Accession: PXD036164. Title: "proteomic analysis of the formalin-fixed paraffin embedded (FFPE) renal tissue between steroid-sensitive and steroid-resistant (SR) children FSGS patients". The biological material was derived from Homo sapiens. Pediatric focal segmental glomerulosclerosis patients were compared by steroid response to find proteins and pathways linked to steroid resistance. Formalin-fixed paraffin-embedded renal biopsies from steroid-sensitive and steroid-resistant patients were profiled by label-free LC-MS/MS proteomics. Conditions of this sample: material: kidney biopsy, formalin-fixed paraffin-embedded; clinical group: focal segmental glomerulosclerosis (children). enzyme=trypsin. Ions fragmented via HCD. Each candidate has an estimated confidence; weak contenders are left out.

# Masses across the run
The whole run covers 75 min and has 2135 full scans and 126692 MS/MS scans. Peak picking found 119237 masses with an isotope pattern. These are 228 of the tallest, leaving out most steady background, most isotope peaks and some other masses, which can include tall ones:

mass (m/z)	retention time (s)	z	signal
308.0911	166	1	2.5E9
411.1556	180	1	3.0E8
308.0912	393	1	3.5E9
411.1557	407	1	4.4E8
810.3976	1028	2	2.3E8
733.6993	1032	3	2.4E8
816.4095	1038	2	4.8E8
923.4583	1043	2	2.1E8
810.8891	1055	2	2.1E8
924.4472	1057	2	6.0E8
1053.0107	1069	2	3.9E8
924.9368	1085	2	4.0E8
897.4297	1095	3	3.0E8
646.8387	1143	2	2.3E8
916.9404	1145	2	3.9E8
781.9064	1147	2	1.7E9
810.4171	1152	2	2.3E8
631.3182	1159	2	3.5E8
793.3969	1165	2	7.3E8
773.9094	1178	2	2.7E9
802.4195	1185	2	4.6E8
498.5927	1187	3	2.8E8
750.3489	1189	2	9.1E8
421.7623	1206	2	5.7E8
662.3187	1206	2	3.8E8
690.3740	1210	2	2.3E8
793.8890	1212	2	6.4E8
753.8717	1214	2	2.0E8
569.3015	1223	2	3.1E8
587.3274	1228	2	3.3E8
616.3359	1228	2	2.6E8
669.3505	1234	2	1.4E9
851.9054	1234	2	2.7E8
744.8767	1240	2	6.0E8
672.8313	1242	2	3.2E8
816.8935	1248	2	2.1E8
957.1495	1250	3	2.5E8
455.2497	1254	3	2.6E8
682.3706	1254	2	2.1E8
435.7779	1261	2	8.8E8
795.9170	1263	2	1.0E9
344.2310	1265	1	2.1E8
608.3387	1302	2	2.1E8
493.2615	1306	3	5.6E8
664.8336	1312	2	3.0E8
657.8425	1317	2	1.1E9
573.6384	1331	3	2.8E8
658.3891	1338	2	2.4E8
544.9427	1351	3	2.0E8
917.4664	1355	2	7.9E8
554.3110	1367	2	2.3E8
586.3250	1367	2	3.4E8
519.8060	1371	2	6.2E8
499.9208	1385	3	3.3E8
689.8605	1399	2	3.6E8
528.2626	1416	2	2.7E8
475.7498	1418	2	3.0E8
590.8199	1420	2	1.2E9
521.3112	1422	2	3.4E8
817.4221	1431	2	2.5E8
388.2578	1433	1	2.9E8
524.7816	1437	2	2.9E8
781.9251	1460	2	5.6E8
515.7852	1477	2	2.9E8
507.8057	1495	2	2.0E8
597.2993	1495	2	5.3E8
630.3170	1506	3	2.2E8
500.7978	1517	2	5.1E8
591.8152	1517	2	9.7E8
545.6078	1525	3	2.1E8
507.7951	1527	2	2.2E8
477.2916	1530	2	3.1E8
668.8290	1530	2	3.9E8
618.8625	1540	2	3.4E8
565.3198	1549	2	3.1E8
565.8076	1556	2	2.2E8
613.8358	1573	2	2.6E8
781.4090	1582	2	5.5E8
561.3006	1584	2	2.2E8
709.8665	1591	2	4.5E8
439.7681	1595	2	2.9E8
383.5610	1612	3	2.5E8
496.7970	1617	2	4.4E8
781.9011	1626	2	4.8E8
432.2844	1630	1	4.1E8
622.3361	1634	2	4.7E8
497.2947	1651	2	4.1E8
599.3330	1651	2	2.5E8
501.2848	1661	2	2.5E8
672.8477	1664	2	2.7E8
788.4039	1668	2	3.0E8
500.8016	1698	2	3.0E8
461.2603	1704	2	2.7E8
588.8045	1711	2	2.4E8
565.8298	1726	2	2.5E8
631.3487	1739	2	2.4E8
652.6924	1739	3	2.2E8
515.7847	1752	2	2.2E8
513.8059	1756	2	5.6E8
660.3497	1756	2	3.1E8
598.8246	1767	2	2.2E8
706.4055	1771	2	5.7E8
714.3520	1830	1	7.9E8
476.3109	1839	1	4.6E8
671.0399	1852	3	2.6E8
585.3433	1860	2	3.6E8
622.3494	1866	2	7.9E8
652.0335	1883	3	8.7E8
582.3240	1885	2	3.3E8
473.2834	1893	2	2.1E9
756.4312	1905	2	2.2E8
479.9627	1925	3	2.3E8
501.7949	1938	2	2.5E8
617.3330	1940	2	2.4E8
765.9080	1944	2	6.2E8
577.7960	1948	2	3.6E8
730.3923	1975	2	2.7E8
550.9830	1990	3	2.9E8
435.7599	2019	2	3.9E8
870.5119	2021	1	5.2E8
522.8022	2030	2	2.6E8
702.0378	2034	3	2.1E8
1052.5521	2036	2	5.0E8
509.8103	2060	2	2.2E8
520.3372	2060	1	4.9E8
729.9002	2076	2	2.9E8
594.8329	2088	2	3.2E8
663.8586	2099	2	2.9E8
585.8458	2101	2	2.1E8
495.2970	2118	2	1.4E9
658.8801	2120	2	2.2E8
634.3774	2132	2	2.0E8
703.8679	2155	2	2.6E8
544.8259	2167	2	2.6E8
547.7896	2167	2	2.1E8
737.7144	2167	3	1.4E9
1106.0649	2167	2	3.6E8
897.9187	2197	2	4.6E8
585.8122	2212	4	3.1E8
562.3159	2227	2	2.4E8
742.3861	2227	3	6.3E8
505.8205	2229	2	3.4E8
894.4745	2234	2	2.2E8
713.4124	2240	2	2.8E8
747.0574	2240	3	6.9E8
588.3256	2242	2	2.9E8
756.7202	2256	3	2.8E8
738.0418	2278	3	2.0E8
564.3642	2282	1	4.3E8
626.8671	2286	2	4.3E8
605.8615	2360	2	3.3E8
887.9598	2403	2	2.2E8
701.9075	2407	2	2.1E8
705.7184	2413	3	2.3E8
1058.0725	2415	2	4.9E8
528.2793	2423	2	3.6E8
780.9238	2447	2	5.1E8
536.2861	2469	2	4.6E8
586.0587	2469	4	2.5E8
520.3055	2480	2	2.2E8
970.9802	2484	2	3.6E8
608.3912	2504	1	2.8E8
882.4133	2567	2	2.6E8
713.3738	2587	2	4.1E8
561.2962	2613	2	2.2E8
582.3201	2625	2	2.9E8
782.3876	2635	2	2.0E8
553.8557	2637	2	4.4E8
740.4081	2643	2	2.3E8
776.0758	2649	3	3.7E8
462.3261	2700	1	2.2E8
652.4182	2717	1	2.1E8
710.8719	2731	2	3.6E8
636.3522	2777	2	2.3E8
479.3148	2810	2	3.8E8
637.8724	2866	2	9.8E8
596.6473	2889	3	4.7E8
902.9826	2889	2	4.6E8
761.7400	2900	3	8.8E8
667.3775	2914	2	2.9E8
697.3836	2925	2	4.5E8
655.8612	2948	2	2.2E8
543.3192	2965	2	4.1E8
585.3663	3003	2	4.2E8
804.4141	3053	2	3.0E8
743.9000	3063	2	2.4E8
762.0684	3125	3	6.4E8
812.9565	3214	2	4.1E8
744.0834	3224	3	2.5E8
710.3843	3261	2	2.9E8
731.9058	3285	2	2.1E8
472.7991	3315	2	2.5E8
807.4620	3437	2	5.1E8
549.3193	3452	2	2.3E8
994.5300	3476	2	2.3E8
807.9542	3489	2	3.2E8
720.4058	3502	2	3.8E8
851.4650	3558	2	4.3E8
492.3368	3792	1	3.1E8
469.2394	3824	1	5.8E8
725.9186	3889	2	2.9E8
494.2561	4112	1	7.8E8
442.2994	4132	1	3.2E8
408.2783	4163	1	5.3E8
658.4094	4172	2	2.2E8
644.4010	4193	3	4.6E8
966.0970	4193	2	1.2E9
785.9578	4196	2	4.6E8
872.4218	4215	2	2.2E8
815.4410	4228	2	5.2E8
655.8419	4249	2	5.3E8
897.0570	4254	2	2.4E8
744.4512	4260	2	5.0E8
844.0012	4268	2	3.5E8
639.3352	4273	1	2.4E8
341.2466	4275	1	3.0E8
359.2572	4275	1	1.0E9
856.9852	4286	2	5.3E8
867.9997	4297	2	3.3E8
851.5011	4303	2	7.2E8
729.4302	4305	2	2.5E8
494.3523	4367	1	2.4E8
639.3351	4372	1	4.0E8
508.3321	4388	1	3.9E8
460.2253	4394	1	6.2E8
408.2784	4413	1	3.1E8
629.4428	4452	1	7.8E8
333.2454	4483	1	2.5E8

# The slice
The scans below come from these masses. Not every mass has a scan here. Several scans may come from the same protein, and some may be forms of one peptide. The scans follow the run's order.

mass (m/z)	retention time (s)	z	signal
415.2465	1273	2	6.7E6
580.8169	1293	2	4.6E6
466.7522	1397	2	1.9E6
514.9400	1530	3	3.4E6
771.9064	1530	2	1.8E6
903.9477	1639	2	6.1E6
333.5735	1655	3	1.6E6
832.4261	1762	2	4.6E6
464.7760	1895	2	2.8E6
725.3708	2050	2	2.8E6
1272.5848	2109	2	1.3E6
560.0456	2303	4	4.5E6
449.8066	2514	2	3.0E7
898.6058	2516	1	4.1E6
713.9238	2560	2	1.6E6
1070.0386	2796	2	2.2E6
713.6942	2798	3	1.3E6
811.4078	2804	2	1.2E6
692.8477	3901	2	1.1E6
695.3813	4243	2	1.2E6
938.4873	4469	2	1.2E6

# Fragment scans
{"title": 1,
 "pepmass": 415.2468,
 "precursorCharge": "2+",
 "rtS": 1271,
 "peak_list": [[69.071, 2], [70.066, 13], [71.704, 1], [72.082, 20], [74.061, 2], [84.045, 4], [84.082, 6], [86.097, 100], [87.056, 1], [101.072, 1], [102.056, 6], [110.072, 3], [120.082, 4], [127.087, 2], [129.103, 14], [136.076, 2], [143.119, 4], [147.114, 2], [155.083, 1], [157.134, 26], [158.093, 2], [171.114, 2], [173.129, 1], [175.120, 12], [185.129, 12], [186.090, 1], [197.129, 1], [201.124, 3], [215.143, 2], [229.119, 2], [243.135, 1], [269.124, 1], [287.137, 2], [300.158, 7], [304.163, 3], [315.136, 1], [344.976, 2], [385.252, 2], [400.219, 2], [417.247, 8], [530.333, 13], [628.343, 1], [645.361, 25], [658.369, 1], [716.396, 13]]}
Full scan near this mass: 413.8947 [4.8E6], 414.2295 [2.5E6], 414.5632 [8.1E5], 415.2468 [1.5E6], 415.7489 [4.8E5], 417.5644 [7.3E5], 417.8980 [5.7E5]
Fragment matches:
y1	175.120
y2	304.163
y3	417.247
y4	530.333
y5	645.361
y6	716.396
b2	185.129
b3	300.158
y1-NH3	158.093
y2-NH3	287.137
y3-NH3	400.219
a2	157.134
int. DL-CO	201.124
int. DL	229.119
int. IE	243.135
imm. E-H2O	84.045
imm. L/I	86.097
imm. E	102.056
Potential peptides:
1. LADLIER: 90%

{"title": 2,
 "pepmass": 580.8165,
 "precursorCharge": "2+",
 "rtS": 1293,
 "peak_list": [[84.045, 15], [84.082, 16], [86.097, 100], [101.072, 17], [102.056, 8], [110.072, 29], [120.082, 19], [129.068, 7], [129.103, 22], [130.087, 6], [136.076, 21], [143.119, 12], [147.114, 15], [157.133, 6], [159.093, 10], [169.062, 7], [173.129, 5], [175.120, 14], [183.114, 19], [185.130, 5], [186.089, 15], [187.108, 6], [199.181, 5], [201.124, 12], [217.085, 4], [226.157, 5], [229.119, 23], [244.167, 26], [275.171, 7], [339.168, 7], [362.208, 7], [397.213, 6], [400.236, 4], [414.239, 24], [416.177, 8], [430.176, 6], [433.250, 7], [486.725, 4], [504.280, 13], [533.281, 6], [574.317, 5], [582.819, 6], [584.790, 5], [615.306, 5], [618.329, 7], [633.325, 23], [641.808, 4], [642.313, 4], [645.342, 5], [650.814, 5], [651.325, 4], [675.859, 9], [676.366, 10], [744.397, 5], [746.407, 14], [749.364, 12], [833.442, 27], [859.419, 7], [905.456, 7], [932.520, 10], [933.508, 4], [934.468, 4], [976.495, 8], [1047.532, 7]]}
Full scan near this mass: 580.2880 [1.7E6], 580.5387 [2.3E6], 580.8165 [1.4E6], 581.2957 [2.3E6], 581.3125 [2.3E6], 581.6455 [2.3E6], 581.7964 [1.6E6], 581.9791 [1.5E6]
Fragment matches:
y1	147.114
y2	275.171
y5	633.325
y6	746.407
y7	833.442
y8	932.520
b2	229.119
y1-H2O	129.103
y1-NH3	130.087
y5-H2O	615.306
b4-H2O	397.213
a1	102.056
a2	201.124
imm. E-H2O	84.045
imm. K-NH3	84.082
imm. L/I	86.097
imm. Q	101.072
Potential peptides:
1. (fo)-TVVSLTQEQK: 65%
2. something else: 35%
Protein: ATP-dependent translocase ABCB1 (ABCB1, P08183), if the peptide is right

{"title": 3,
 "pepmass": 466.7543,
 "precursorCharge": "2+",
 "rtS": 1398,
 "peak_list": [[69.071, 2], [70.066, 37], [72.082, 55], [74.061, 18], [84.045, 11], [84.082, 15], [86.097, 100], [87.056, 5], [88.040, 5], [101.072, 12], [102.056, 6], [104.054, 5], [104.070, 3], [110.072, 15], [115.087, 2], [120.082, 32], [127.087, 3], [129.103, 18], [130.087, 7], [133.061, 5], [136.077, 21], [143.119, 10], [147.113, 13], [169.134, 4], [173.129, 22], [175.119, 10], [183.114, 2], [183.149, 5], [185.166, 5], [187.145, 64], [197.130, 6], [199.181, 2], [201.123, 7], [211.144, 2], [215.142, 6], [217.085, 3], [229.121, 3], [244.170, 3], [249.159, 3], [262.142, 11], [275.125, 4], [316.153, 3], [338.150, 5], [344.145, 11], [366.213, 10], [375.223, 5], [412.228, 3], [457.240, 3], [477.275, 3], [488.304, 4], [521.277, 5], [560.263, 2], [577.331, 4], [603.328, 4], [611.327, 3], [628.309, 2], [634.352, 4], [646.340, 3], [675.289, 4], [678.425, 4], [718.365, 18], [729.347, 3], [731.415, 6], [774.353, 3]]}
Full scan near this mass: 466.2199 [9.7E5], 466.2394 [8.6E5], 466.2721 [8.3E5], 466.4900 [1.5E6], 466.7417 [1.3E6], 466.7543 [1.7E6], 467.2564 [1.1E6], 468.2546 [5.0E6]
Fragment matches:
y1	147.113
y3	375.223
y5	603.328
y6	718.365
b2	215.142
y1-H2O	129.103
y1-NH3	130.087
b2-H2O	197.130
a1	74.061
a2	187.145
int. ID-CO	201.123
int. ID	229.121
int. DEV	344.145
imm. V	72.082
imm. E-H2O	84.045
imm. K-NH3	84.082
imm. L/I	86.097
imm. D	88.040
imm. E	102.056
Potential peptides:
1. TIDEVVEK: 98%
Protein: Presequence protease, mitochondrial (PITRM1, Q5JRX3)

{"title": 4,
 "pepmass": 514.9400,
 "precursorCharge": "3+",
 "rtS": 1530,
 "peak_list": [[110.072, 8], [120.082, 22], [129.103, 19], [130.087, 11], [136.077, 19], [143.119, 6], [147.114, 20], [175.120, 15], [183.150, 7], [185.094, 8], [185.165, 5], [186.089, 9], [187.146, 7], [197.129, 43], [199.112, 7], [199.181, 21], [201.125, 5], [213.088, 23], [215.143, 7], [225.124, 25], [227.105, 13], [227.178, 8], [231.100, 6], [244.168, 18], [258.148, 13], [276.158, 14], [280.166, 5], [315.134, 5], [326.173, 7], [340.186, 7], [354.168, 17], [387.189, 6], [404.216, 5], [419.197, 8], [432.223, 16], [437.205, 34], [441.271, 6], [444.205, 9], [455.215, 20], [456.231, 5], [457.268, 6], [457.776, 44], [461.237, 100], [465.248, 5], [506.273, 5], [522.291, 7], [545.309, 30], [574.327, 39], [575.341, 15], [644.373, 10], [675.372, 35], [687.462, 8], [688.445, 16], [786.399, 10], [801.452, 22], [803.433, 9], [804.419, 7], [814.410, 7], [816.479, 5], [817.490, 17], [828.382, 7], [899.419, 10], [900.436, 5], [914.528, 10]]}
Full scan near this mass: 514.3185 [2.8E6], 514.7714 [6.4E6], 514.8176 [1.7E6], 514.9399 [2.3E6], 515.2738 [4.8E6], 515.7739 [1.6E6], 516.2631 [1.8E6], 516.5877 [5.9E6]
Fragment matches:
y1	175.120
y3	432.223
y4	545.309
y5	644.373
b4	465.248
b7	828.382
b8	899.419
a2	185.165
imm. H	110.072
imm. F	120.082
Potential peptides:
1. LVHDFTDAVIQER: 90%
Protein: Isoform CYP4F3B of Cytochrome P450 4F3 (CYP4F3, Q08477-2) (or a close relative)

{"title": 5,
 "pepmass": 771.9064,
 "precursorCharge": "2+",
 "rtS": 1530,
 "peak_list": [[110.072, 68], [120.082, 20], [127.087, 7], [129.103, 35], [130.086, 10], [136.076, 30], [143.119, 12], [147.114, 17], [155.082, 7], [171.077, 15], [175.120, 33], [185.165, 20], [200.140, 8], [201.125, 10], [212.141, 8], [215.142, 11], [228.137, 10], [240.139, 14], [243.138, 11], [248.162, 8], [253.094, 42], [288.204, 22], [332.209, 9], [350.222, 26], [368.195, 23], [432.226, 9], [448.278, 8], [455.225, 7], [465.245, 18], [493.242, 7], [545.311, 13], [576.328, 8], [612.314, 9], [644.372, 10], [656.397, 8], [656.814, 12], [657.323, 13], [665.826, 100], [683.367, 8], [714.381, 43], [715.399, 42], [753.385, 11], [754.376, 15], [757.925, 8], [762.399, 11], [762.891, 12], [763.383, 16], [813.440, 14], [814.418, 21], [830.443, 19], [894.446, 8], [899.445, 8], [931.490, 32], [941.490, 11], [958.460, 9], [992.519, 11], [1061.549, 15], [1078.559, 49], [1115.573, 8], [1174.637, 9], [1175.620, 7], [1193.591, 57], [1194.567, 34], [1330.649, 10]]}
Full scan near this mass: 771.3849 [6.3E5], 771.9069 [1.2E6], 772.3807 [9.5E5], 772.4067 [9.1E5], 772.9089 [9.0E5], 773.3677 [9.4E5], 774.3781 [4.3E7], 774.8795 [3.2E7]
Same neutral mass as scan 4, in a different charge state and at about the same time. Shared peaks include that scan's b4, y1, y3, y4 and y5.
Fragment matches:
y1	175.120
y3	432.226
y4	545.311
y5	644.372
y7	830.443
y8	931.490
y9	1078.559
y10	1193.591
y11	1330.649
y11^2+	665.826
b3	350.222
b4	465.245
b5	612.314
b8	899.445
y9-NH3	1061.549
y11-H2O^2+	656.814
y11-NH3^2+	657.323
b3-H2O	332.209
a2	185.165
parent-H2O^2+	762.891
parent-NH3^2+	763.383
int. HD	253.094
imm. H	110.072
imm. F	120.082
Potential peptides:
1. LVHDFTDAVIQER: 99%
Protein: Isoform CYP4F3B of Cytochrome P450 4F3 (CYP4F3, Q08477-2) (or a close relative)

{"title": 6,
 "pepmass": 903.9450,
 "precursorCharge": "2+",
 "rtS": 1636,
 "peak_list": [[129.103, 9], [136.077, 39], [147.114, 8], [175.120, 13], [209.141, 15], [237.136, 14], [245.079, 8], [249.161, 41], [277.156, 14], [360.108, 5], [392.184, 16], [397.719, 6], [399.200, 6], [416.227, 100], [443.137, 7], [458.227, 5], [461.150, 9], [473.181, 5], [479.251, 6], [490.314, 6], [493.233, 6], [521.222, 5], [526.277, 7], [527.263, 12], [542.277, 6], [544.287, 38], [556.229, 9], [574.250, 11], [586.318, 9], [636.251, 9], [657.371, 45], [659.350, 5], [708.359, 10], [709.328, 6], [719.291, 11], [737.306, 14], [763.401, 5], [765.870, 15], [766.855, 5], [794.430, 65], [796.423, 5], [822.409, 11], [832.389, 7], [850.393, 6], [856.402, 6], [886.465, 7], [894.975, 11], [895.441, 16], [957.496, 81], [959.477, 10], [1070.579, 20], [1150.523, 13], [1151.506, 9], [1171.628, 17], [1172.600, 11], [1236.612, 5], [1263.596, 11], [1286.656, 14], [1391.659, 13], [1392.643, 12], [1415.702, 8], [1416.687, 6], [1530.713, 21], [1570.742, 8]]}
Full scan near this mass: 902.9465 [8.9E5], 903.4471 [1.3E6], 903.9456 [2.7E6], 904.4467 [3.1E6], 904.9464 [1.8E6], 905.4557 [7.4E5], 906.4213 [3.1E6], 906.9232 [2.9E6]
Fragment matches:
y1	175.120
y4	416.227
y5	544.287
y6	657.371
y7	794.430
y7^2+	397.719
y8	957.496
y8^2+	479.251
y9	1070.579
y10	1171.628
y10^2+	586.318
y11	1286.656
y12	1415.702
y12^2+	708.359
y13	1530.713
y13^2+	765.870
y14^2+	822.409
b2	277.156
b3	392.184
b4	521.222
b5	636.251
b6	737.306
b7	850.393
b9	1150.523
b10	1263.596
b11	1391.659
y4-NH3	399.200
y5-H2O	526.277
y5-NH3	527.263
b6-H2O	719.291
a2	249.161
a4	493.233
int. DE	245.079
int. DED	360.108
int. DEDT	461.150
int. YHLQ	542.277
imm. Y	136.077
Potential peptides:
1. YLDEDTIYHLQPSGR: 99%
Protein: S-adenosylmethionine synthase isoform type-2 (MAT2A, P31153)

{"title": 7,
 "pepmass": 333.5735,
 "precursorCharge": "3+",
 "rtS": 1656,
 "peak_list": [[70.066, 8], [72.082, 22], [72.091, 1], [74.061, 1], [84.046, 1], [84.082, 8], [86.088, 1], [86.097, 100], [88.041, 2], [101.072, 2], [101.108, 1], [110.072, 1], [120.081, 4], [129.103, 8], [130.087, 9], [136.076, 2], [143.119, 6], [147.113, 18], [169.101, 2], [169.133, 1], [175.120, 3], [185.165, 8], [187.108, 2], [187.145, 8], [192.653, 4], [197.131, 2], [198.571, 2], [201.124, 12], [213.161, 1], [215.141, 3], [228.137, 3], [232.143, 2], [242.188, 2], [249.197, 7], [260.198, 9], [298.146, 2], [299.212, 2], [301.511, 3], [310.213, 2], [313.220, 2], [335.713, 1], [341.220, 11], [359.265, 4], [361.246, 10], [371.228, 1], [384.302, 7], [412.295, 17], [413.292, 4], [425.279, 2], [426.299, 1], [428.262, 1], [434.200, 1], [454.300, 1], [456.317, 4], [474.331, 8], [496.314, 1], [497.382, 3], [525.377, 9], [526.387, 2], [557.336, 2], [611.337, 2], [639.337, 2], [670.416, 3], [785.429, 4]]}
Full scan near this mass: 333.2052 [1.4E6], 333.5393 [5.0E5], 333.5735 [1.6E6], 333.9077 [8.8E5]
Fragment matches:
y1	147.113
y1^2+	74.061
y3	361.246
y4	474.331
b3	299.212
b4	412.295
b5	525.377
y1-H2O	129.103
y1-NH3	130.087
y4-H2O	456.317
a1	101.108
a4	384.302
a5	497.382
int. LT-CO	187.145
int. LT-H2O	197.131
int. LT	215.141
imm. V	72.082
imm. K-NH3	84.082
imm. L/I	86.097
Potential peptides:
1. KVAILILTK: 80%
2. KVAILITLK: 10%
The order of two neighbouring residues is in doubt.
Protein: Maestro heat-like repeat family member 5 (MROH5, Q6ZUA9), if the peptide is right

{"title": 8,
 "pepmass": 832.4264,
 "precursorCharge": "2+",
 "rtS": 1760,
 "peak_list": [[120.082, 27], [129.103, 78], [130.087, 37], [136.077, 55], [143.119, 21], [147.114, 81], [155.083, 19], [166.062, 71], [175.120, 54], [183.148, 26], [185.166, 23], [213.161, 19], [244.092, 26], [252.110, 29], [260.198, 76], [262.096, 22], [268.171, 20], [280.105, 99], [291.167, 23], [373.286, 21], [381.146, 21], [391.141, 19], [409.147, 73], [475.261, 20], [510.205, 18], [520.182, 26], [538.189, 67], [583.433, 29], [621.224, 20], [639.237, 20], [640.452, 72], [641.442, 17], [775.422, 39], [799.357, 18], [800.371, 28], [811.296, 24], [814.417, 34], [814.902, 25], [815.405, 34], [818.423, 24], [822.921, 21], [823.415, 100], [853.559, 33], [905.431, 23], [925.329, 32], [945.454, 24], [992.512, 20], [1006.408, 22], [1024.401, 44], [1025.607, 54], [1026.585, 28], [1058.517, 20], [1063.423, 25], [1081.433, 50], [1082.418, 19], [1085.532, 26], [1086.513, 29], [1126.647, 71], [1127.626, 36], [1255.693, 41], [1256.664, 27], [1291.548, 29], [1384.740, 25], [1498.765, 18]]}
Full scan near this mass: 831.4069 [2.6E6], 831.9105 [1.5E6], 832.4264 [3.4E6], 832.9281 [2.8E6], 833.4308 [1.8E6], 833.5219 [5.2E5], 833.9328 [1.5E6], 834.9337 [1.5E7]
Fragment matches:
y1	147.114
y2	260.198
y3	373.286
y6	640.452
y8	853.559
y10	1025.607
y11	1126.647
y12	1255.693
y13	1384.740
y14	1498.765
b1	166.062
b2	280.105
b3	409.147
b4	538.189
b5	639.237
b7	811.296
b8	925.329
b9	1024.401
b10	1081.433
b12	1291.548
y1-H2O	129.103
y1-NH3	130.087
b2-H2O	262.096
b3-H2O	391.141
b4-H2O	520.182
b5-H2O	621.224
b10-H2O	1063.423
a2	252.110
a3	381.146
parent-H2O^2+	823.415
int. GP	155.083
int. NE	244.092
Potential peptides:
1. (fo)-HNEETGDNVGPLIIK: 90%
Protein: CDGSH iron-sulfur domain-containing protein 1 (CISD1, Q9NZ45)

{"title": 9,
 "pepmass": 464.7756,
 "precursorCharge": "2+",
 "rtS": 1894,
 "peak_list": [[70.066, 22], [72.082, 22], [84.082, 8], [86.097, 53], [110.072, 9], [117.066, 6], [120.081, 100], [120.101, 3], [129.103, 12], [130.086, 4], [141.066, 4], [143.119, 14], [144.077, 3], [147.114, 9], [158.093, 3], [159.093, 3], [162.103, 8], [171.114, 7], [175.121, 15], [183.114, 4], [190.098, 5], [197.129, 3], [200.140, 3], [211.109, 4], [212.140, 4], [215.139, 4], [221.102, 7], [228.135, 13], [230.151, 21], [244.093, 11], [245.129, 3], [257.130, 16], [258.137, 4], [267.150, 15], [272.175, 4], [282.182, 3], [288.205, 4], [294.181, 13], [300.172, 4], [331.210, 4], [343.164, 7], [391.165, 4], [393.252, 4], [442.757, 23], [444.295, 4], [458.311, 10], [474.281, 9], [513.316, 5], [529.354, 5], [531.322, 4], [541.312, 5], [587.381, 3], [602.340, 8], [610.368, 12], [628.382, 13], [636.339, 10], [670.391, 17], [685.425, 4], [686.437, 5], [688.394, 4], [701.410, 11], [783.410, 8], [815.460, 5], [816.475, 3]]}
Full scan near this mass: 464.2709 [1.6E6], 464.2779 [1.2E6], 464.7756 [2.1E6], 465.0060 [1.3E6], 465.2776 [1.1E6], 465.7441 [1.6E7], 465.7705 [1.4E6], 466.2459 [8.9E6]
Fragment matches:
y1	175.121
y2	288.205
y3	474.281
y4	602.340
y5	701.410
y6	815.460
b2	228.135
y1-NH3	158.093
b2-NH3	211.109
a2	200.140
imm. V	72.082
imm. L/I	86.097
imm. W	159.093
Potential peptides:
1. LNVQWLR: 99%
Protein: ATP-dependent translocase ABCB1 (ABCB1, P08183) (or a close relative)

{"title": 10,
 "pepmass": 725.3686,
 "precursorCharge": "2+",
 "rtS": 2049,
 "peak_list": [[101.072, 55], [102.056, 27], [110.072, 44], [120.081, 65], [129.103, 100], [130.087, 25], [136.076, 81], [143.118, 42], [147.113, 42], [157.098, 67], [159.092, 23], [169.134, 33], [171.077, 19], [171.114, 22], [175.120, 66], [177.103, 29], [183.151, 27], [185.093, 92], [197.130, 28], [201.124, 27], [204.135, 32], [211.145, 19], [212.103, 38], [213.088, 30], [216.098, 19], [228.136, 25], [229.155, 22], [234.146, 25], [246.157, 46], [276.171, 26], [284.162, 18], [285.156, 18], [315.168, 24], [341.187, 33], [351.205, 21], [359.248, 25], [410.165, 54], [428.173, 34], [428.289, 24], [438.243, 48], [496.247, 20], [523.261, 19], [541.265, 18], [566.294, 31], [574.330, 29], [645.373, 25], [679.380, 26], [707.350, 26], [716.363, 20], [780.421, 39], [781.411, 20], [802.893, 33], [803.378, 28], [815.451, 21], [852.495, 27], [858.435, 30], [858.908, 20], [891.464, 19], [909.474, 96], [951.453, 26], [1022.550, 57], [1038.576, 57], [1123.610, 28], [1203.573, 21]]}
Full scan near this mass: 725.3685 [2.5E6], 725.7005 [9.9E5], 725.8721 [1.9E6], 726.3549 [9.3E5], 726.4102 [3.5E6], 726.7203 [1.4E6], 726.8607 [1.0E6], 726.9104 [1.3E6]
Fragment matches:
y1	147.113
y2	204.135
y3	351.205
y4	438.243
y5	566.294
y6	679.380
y7	780.421
y8	909.474
y9	1022.550
y10	1123.610
b2	213.088
b4	428.173
b5	541.265
y1-H2O	129.103
y1-NH3	130.087
y8-H2O	891.464
b4-H2O	410.165
b5-H2O	523.261
a2	185.093
parent-H2O^2+	716.363
imm. Q	101.072
imm. E	102.056
imm. F	120.081
Potential peptides:
1. DPNTIETLQSFGK: 99%
Protein: Presequence protease, mitochondrial (PITRM1, Q5JRX3)

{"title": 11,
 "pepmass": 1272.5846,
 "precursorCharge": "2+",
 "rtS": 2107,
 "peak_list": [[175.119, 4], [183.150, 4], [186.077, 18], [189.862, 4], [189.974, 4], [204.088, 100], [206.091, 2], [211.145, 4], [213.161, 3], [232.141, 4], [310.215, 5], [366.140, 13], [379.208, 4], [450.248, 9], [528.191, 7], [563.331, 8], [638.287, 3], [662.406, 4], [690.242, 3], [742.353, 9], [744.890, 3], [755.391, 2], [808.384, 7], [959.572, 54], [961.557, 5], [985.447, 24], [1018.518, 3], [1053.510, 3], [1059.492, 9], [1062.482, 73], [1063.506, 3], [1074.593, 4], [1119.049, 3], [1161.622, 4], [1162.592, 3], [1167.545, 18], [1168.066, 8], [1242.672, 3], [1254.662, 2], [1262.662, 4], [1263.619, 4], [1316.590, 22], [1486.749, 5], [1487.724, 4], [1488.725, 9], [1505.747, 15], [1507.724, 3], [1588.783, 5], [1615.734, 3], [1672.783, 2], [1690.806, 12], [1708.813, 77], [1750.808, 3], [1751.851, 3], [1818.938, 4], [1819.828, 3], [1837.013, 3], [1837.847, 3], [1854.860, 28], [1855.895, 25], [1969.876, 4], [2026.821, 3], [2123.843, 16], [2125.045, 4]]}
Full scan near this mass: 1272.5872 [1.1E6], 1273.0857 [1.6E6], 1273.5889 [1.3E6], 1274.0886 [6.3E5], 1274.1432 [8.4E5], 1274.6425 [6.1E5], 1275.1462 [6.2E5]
Fragment matches:
y1	175.119
y2	232.141
y3	379.208
y4	450.248
y5	563.331
y6	662.406
y9	959.572
y10	1074.593
y11	1161.622
y12	1262.662
ox HexNAc-H2O	186.077
ox HexNAc	204.088
ox HexHexNAc	366.140
ox Hex2HexNAc	528.191
Y0	1505.747
Y1	1708.813
int. LV	213.161
Potential peptides:
1. ENTSDPSLVIAFGR plus an N-glycan near 1038 Da; its composition is open: 90%
Protein: Lysosome-associated membrane glycoprotein 1 (LAMP1, P11279)

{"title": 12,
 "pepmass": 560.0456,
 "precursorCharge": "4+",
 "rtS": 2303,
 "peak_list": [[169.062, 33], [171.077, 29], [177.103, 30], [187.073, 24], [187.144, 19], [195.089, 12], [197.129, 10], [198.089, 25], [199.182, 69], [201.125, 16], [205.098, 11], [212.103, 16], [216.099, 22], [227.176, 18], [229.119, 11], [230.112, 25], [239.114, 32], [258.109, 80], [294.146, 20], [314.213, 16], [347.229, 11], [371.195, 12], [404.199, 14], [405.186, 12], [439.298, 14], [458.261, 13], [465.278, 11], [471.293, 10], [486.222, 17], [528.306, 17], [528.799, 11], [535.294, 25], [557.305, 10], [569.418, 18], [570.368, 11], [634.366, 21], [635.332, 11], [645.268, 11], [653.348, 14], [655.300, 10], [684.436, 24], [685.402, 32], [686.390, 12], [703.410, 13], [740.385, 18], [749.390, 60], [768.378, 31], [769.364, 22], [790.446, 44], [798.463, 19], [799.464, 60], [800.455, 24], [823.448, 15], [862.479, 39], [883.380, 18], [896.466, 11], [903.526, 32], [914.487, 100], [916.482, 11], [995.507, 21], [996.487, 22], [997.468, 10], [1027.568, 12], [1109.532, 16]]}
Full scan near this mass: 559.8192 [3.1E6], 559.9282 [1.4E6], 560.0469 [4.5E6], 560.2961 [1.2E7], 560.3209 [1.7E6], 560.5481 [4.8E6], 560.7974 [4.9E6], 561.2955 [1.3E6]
Fragment matches: none
Potential peptides: no peptide assigned

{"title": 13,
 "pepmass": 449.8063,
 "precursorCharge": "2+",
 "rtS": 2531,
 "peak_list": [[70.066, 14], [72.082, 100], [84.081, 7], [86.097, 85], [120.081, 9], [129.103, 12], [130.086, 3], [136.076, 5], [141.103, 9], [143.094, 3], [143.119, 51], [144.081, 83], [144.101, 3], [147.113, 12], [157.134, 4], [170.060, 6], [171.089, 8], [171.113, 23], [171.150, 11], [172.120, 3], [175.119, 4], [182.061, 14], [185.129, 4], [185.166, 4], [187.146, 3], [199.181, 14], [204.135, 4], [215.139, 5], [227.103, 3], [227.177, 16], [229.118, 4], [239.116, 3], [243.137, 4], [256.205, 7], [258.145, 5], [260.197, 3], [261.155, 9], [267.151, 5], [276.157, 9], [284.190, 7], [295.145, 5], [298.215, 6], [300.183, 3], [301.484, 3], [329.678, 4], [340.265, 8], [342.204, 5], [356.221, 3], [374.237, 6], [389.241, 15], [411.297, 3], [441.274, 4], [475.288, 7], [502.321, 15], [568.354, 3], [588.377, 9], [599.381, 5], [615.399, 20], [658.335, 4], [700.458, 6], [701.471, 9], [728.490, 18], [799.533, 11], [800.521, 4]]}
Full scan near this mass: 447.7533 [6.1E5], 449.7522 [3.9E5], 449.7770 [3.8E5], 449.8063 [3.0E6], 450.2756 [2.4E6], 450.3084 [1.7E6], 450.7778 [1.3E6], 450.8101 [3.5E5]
Fragment matches:
y1	147.113
y2	276.157
y3	389.241
y4	502.321
y5	615.399
y6	728.490
y7	799.533
b2	171.113
y1-H2O	129.103
y1-NH3	130.086
y2-H2O	258.145
a2	143.119
a3	256.205
int. AL-CO	157.134
int. AL	185.129
int. LL-CO	199.181
int. LL	227.177
int. ALL	298.215
int. LLE	356.221
int. ALLL	411.297
imm. V	72.082
imm. K-NH3	84.081
imm. L/I	86.097
Potential peptides:
1. VALLLLEK: 90%

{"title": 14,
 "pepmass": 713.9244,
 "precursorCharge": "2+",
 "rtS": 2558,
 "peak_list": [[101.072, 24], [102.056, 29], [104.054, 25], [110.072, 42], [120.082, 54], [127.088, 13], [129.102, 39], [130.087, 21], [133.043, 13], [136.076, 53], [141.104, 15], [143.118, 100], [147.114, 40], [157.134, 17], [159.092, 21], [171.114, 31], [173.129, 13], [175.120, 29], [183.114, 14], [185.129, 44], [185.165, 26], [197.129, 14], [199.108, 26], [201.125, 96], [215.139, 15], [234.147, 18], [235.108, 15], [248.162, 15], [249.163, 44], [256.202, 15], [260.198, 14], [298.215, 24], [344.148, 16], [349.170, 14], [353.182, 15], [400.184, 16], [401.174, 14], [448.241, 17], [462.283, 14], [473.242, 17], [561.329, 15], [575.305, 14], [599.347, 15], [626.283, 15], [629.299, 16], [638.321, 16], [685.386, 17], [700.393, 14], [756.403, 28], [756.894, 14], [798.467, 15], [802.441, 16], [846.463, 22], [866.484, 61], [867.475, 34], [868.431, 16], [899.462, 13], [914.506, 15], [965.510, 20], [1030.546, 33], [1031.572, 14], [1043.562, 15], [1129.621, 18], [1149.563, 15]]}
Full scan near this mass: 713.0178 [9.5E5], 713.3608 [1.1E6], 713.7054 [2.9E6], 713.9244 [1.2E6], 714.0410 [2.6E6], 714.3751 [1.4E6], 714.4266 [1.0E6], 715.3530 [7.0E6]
Fragment matches:
y1	147.114
y2	234.147
y3	349.170
y4	448.241
y5	561.329
y9	1030.546
y10	1129.621
b2	185.129
b3	298.215
y1-H2O	129.102
y1-NH3	130.087
a2	157.134
imm. Q	101.072
Potential peptides:
1. LALVNNLQIVDSK: 99%
Protein: RAB11-binding protein RELCH (RELCH, Q9P260)

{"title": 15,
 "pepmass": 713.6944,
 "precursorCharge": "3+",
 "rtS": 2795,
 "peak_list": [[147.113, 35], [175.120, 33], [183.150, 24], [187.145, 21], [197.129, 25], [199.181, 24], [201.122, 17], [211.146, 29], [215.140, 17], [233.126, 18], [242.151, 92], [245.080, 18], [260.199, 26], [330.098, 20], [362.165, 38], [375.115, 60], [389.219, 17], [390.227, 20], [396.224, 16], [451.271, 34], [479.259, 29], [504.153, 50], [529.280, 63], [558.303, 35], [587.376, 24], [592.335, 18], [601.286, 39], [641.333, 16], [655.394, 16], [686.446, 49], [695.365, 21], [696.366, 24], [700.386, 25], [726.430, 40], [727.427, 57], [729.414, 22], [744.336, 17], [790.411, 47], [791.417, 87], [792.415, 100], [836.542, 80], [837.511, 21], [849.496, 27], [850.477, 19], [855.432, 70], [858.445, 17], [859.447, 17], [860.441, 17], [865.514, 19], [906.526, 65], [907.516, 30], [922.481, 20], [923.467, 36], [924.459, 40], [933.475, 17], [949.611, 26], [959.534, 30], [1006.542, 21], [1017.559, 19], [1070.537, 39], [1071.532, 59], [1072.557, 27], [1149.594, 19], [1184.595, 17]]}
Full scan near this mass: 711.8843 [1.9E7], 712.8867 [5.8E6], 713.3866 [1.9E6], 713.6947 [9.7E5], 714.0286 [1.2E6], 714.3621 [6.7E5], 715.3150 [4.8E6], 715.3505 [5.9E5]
Fragment matches:
y1	147.113
y2	260.199
y5	587.376
y6	686.446
y7	849.496
y8	906.526
y10	1149.594
b3	362.165
b5	558.303
y9-NH3	1017.559
b6-H2O	641.333
a2	233.126
Potential peptides:
1. PYTPVTSDEDQGYVDLVIK: 99%
Protein: NADH-cytochrome b5 reductase 1 (CYB5R1, Q9UHQ9)

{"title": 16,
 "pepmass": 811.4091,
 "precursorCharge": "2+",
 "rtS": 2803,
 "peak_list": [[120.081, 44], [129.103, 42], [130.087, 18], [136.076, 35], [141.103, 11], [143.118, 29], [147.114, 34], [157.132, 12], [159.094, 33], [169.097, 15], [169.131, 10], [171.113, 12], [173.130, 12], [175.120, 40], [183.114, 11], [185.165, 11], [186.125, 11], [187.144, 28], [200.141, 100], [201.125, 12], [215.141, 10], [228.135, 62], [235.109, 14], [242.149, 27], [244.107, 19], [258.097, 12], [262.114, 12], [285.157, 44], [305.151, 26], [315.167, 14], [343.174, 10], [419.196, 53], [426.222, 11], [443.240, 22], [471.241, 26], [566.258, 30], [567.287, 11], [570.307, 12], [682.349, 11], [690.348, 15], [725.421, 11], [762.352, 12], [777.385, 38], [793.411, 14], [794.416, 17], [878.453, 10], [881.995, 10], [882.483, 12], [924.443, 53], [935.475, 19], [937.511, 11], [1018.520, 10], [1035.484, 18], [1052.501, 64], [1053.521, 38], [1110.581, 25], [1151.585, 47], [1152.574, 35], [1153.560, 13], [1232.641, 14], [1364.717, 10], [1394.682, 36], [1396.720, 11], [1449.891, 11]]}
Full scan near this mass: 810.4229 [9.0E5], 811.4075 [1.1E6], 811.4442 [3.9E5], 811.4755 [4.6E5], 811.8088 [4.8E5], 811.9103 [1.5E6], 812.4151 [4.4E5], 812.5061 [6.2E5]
Fragment matches:
y1	175.120
y6	690.348
y7	777.385
y8	924.443
y9	1052.501
y10	1151.585
y12	1394.682
b2	228.135
b3	285.157
b4	471.241
b5	570.307
y9-NH3	1035.484
y10-H2O^2+	567.287
a2	200.141
a4	443.240
int. LG-CO	143.118
int. LG	171.113
int. FS	235.109
imm. F	120.081
imm. W	159.094
Potential peptides:
1. (cam)-GLGWVQFSSEEGLR: 70%
2. something else: 30%
Protein: SRA stem-loop-interacting RNA-binding protein, mitochondrial (SLIRP, Q9GZT3), if the peptide is right

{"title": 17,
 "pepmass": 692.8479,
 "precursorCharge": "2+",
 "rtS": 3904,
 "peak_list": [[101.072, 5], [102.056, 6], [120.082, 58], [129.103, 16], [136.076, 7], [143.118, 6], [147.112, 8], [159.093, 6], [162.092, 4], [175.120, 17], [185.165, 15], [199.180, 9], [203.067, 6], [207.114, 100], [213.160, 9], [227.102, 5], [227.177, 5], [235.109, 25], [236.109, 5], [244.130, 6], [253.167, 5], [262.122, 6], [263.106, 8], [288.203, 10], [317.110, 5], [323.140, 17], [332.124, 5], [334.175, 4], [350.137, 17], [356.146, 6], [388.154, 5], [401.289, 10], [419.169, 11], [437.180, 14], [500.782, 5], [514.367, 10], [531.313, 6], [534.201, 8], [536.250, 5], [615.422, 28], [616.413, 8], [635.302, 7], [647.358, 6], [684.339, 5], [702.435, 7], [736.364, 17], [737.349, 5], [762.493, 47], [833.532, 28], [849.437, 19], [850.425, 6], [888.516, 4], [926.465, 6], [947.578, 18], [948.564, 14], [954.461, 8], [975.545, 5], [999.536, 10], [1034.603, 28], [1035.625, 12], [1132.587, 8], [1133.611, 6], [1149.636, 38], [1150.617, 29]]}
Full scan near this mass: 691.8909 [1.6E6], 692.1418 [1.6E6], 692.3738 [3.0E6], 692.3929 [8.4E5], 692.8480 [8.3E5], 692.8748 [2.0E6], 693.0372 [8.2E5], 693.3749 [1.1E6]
Fragment matches:
y1	147.112
y6	635.302
y8	849.437
b2	323.140
b3	437.180
b4	536.250
y1-H2O	129.103
b3-H2O	419.169
parent-NH3^2+	684.339
imm. F	120.082
Potential peptides:
1. (fo)-FFNVLTTNTDGK: 35%
2. something else: 65%
Protein: Gamma-glutamyl hydrolase (GGH, Q92820), if the peptide is right

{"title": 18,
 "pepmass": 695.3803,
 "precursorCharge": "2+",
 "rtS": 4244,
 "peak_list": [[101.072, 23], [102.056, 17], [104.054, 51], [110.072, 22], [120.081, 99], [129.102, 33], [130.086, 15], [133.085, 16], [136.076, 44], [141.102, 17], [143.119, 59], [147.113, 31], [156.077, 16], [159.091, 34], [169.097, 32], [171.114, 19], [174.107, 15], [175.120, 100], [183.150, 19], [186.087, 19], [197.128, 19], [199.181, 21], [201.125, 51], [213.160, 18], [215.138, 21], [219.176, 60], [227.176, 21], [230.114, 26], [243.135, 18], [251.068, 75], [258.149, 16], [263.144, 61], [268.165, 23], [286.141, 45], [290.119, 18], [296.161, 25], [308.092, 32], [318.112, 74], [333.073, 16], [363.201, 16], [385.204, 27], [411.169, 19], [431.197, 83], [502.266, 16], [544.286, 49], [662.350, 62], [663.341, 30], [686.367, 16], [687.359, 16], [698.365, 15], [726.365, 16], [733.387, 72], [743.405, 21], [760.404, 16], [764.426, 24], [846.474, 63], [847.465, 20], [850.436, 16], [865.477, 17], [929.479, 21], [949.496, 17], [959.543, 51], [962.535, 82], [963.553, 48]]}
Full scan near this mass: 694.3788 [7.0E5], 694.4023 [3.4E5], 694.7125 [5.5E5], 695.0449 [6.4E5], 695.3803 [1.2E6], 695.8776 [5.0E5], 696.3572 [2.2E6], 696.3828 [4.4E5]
Fragment matches:
y1	175.120
y3	363.201
y6	662.350
y7	733.387
y8	846.474
y9	959.543
b3	318.112
b4	431.197
b5	544.286
a1	102.056
a3	290.119
parent-H2O^2+	686.367
imm. M	104.054
Potential peptides:
1. (fo)-TGMILLAGEITSR: 85%
2. something else: 15%
Protein: S-adenosylmethionine synthase isoform type-2 (MAT2A, P31153)

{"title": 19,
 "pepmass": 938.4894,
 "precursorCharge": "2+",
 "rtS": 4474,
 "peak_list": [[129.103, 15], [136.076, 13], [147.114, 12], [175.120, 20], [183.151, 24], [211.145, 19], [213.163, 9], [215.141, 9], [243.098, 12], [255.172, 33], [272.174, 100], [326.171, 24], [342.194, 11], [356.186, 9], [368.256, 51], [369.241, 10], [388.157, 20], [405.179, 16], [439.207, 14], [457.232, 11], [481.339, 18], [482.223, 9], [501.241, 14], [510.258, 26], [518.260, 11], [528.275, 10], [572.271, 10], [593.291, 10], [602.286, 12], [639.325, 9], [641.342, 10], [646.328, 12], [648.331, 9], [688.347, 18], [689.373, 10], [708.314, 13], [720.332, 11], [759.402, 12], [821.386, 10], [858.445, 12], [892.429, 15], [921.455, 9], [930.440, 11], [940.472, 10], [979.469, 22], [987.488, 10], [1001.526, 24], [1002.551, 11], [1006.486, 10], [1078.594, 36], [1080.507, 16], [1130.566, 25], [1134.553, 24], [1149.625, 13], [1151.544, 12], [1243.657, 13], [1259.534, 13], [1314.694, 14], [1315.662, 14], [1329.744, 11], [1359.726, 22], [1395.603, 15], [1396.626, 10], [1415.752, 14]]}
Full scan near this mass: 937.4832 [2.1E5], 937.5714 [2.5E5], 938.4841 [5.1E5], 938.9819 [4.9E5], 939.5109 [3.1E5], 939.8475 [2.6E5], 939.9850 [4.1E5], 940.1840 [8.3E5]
Fragment matches:
y1	147.114
y6	708.314
y7	821.386
y8	892.429
y9	979.469
y10	1080.507
y11	1151.544
y13	1395.603
b2	255.172
b3	368.256
b4	481.339
y1-H2O	129.103
Potential peptides:
1. (fo)-ILLLDEATSALDTESEK: 90%
Protein: ATP-dependent translocase ABCB1 (ABCB1, P08183) (or a close relative)

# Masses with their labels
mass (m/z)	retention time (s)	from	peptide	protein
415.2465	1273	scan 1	LADLIER	-
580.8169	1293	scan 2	(fo)-TVVSLTQEQK (uncertain)	ABCB1, if the peptide is right
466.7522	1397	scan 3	TIDEVVEK	PITRM1
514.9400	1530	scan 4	LVHDFTDAVIQER	CYP4F3 (or a close relative)
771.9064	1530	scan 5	LVHDFTDAVIQER	CYP4F3 (or a close relative)
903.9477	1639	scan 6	YLDEDTIYHLQPSGR	MAT2A
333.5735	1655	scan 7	KVAILILTK (uncertain)	MROH5, if the peptide is right
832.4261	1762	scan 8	(fo)-HNEETGDNVGPLIIK	CISD1
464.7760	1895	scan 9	LNVQWLR	ABCB1 (or a close relative)
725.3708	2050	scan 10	DPNTIETLQSFGK	PITRM1
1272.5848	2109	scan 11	ENTSDPSLVIAFGR, glycosylated (about 1038 Da of glycan, composition uncertain)	LAMP1
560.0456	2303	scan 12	no label	-
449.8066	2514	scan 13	VALLLLEK	-
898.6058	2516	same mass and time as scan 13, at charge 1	VALLLLEK	-
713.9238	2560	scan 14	LALVNNLQIVDSK	RELCH
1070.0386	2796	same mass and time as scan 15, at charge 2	PYTPVTSDEDQGYVDLVIK	CYB5R1
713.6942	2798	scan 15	PYTPVTSDEDQGYVDLVIK	CYB5R1
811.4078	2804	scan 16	(cam)-GLGWVQFSSEEGLR (uncertain)	SLIRP, if the peptide is right
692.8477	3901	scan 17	(fo)-FFNVLTTNTDGK (only a guess)	GGH, if the peptide is right
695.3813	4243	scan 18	(fo)-TGMILLAGEITSR	MAT2A
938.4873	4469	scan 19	(fo)-ILLLDEATSALDTESEK	ABCB1 (or a close relative)

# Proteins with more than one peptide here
- Scans 3 and 10: 2 peptides of Presequence protease, mitochondrial (PITRM1, Q5JRX3). These scans cover residues 411-418 and 925-937 of its 1037 residues.
- Scans 6 and 18: 2 peptides of S-adenosylmethionine synthase isoform type-2 (MAT2A, P31153). These scans cover residues 62-74 and 235-249 of its 395 residues.
- Scans 9 and 19: 2 peptides of ATP-dependent translocase ABCB1 (ABCB1, P08183). These scans cover residues 1104-1110 and 1196-1212 of its 1280 residues. Each could also come from a close relative. Scan 2 may belong here too.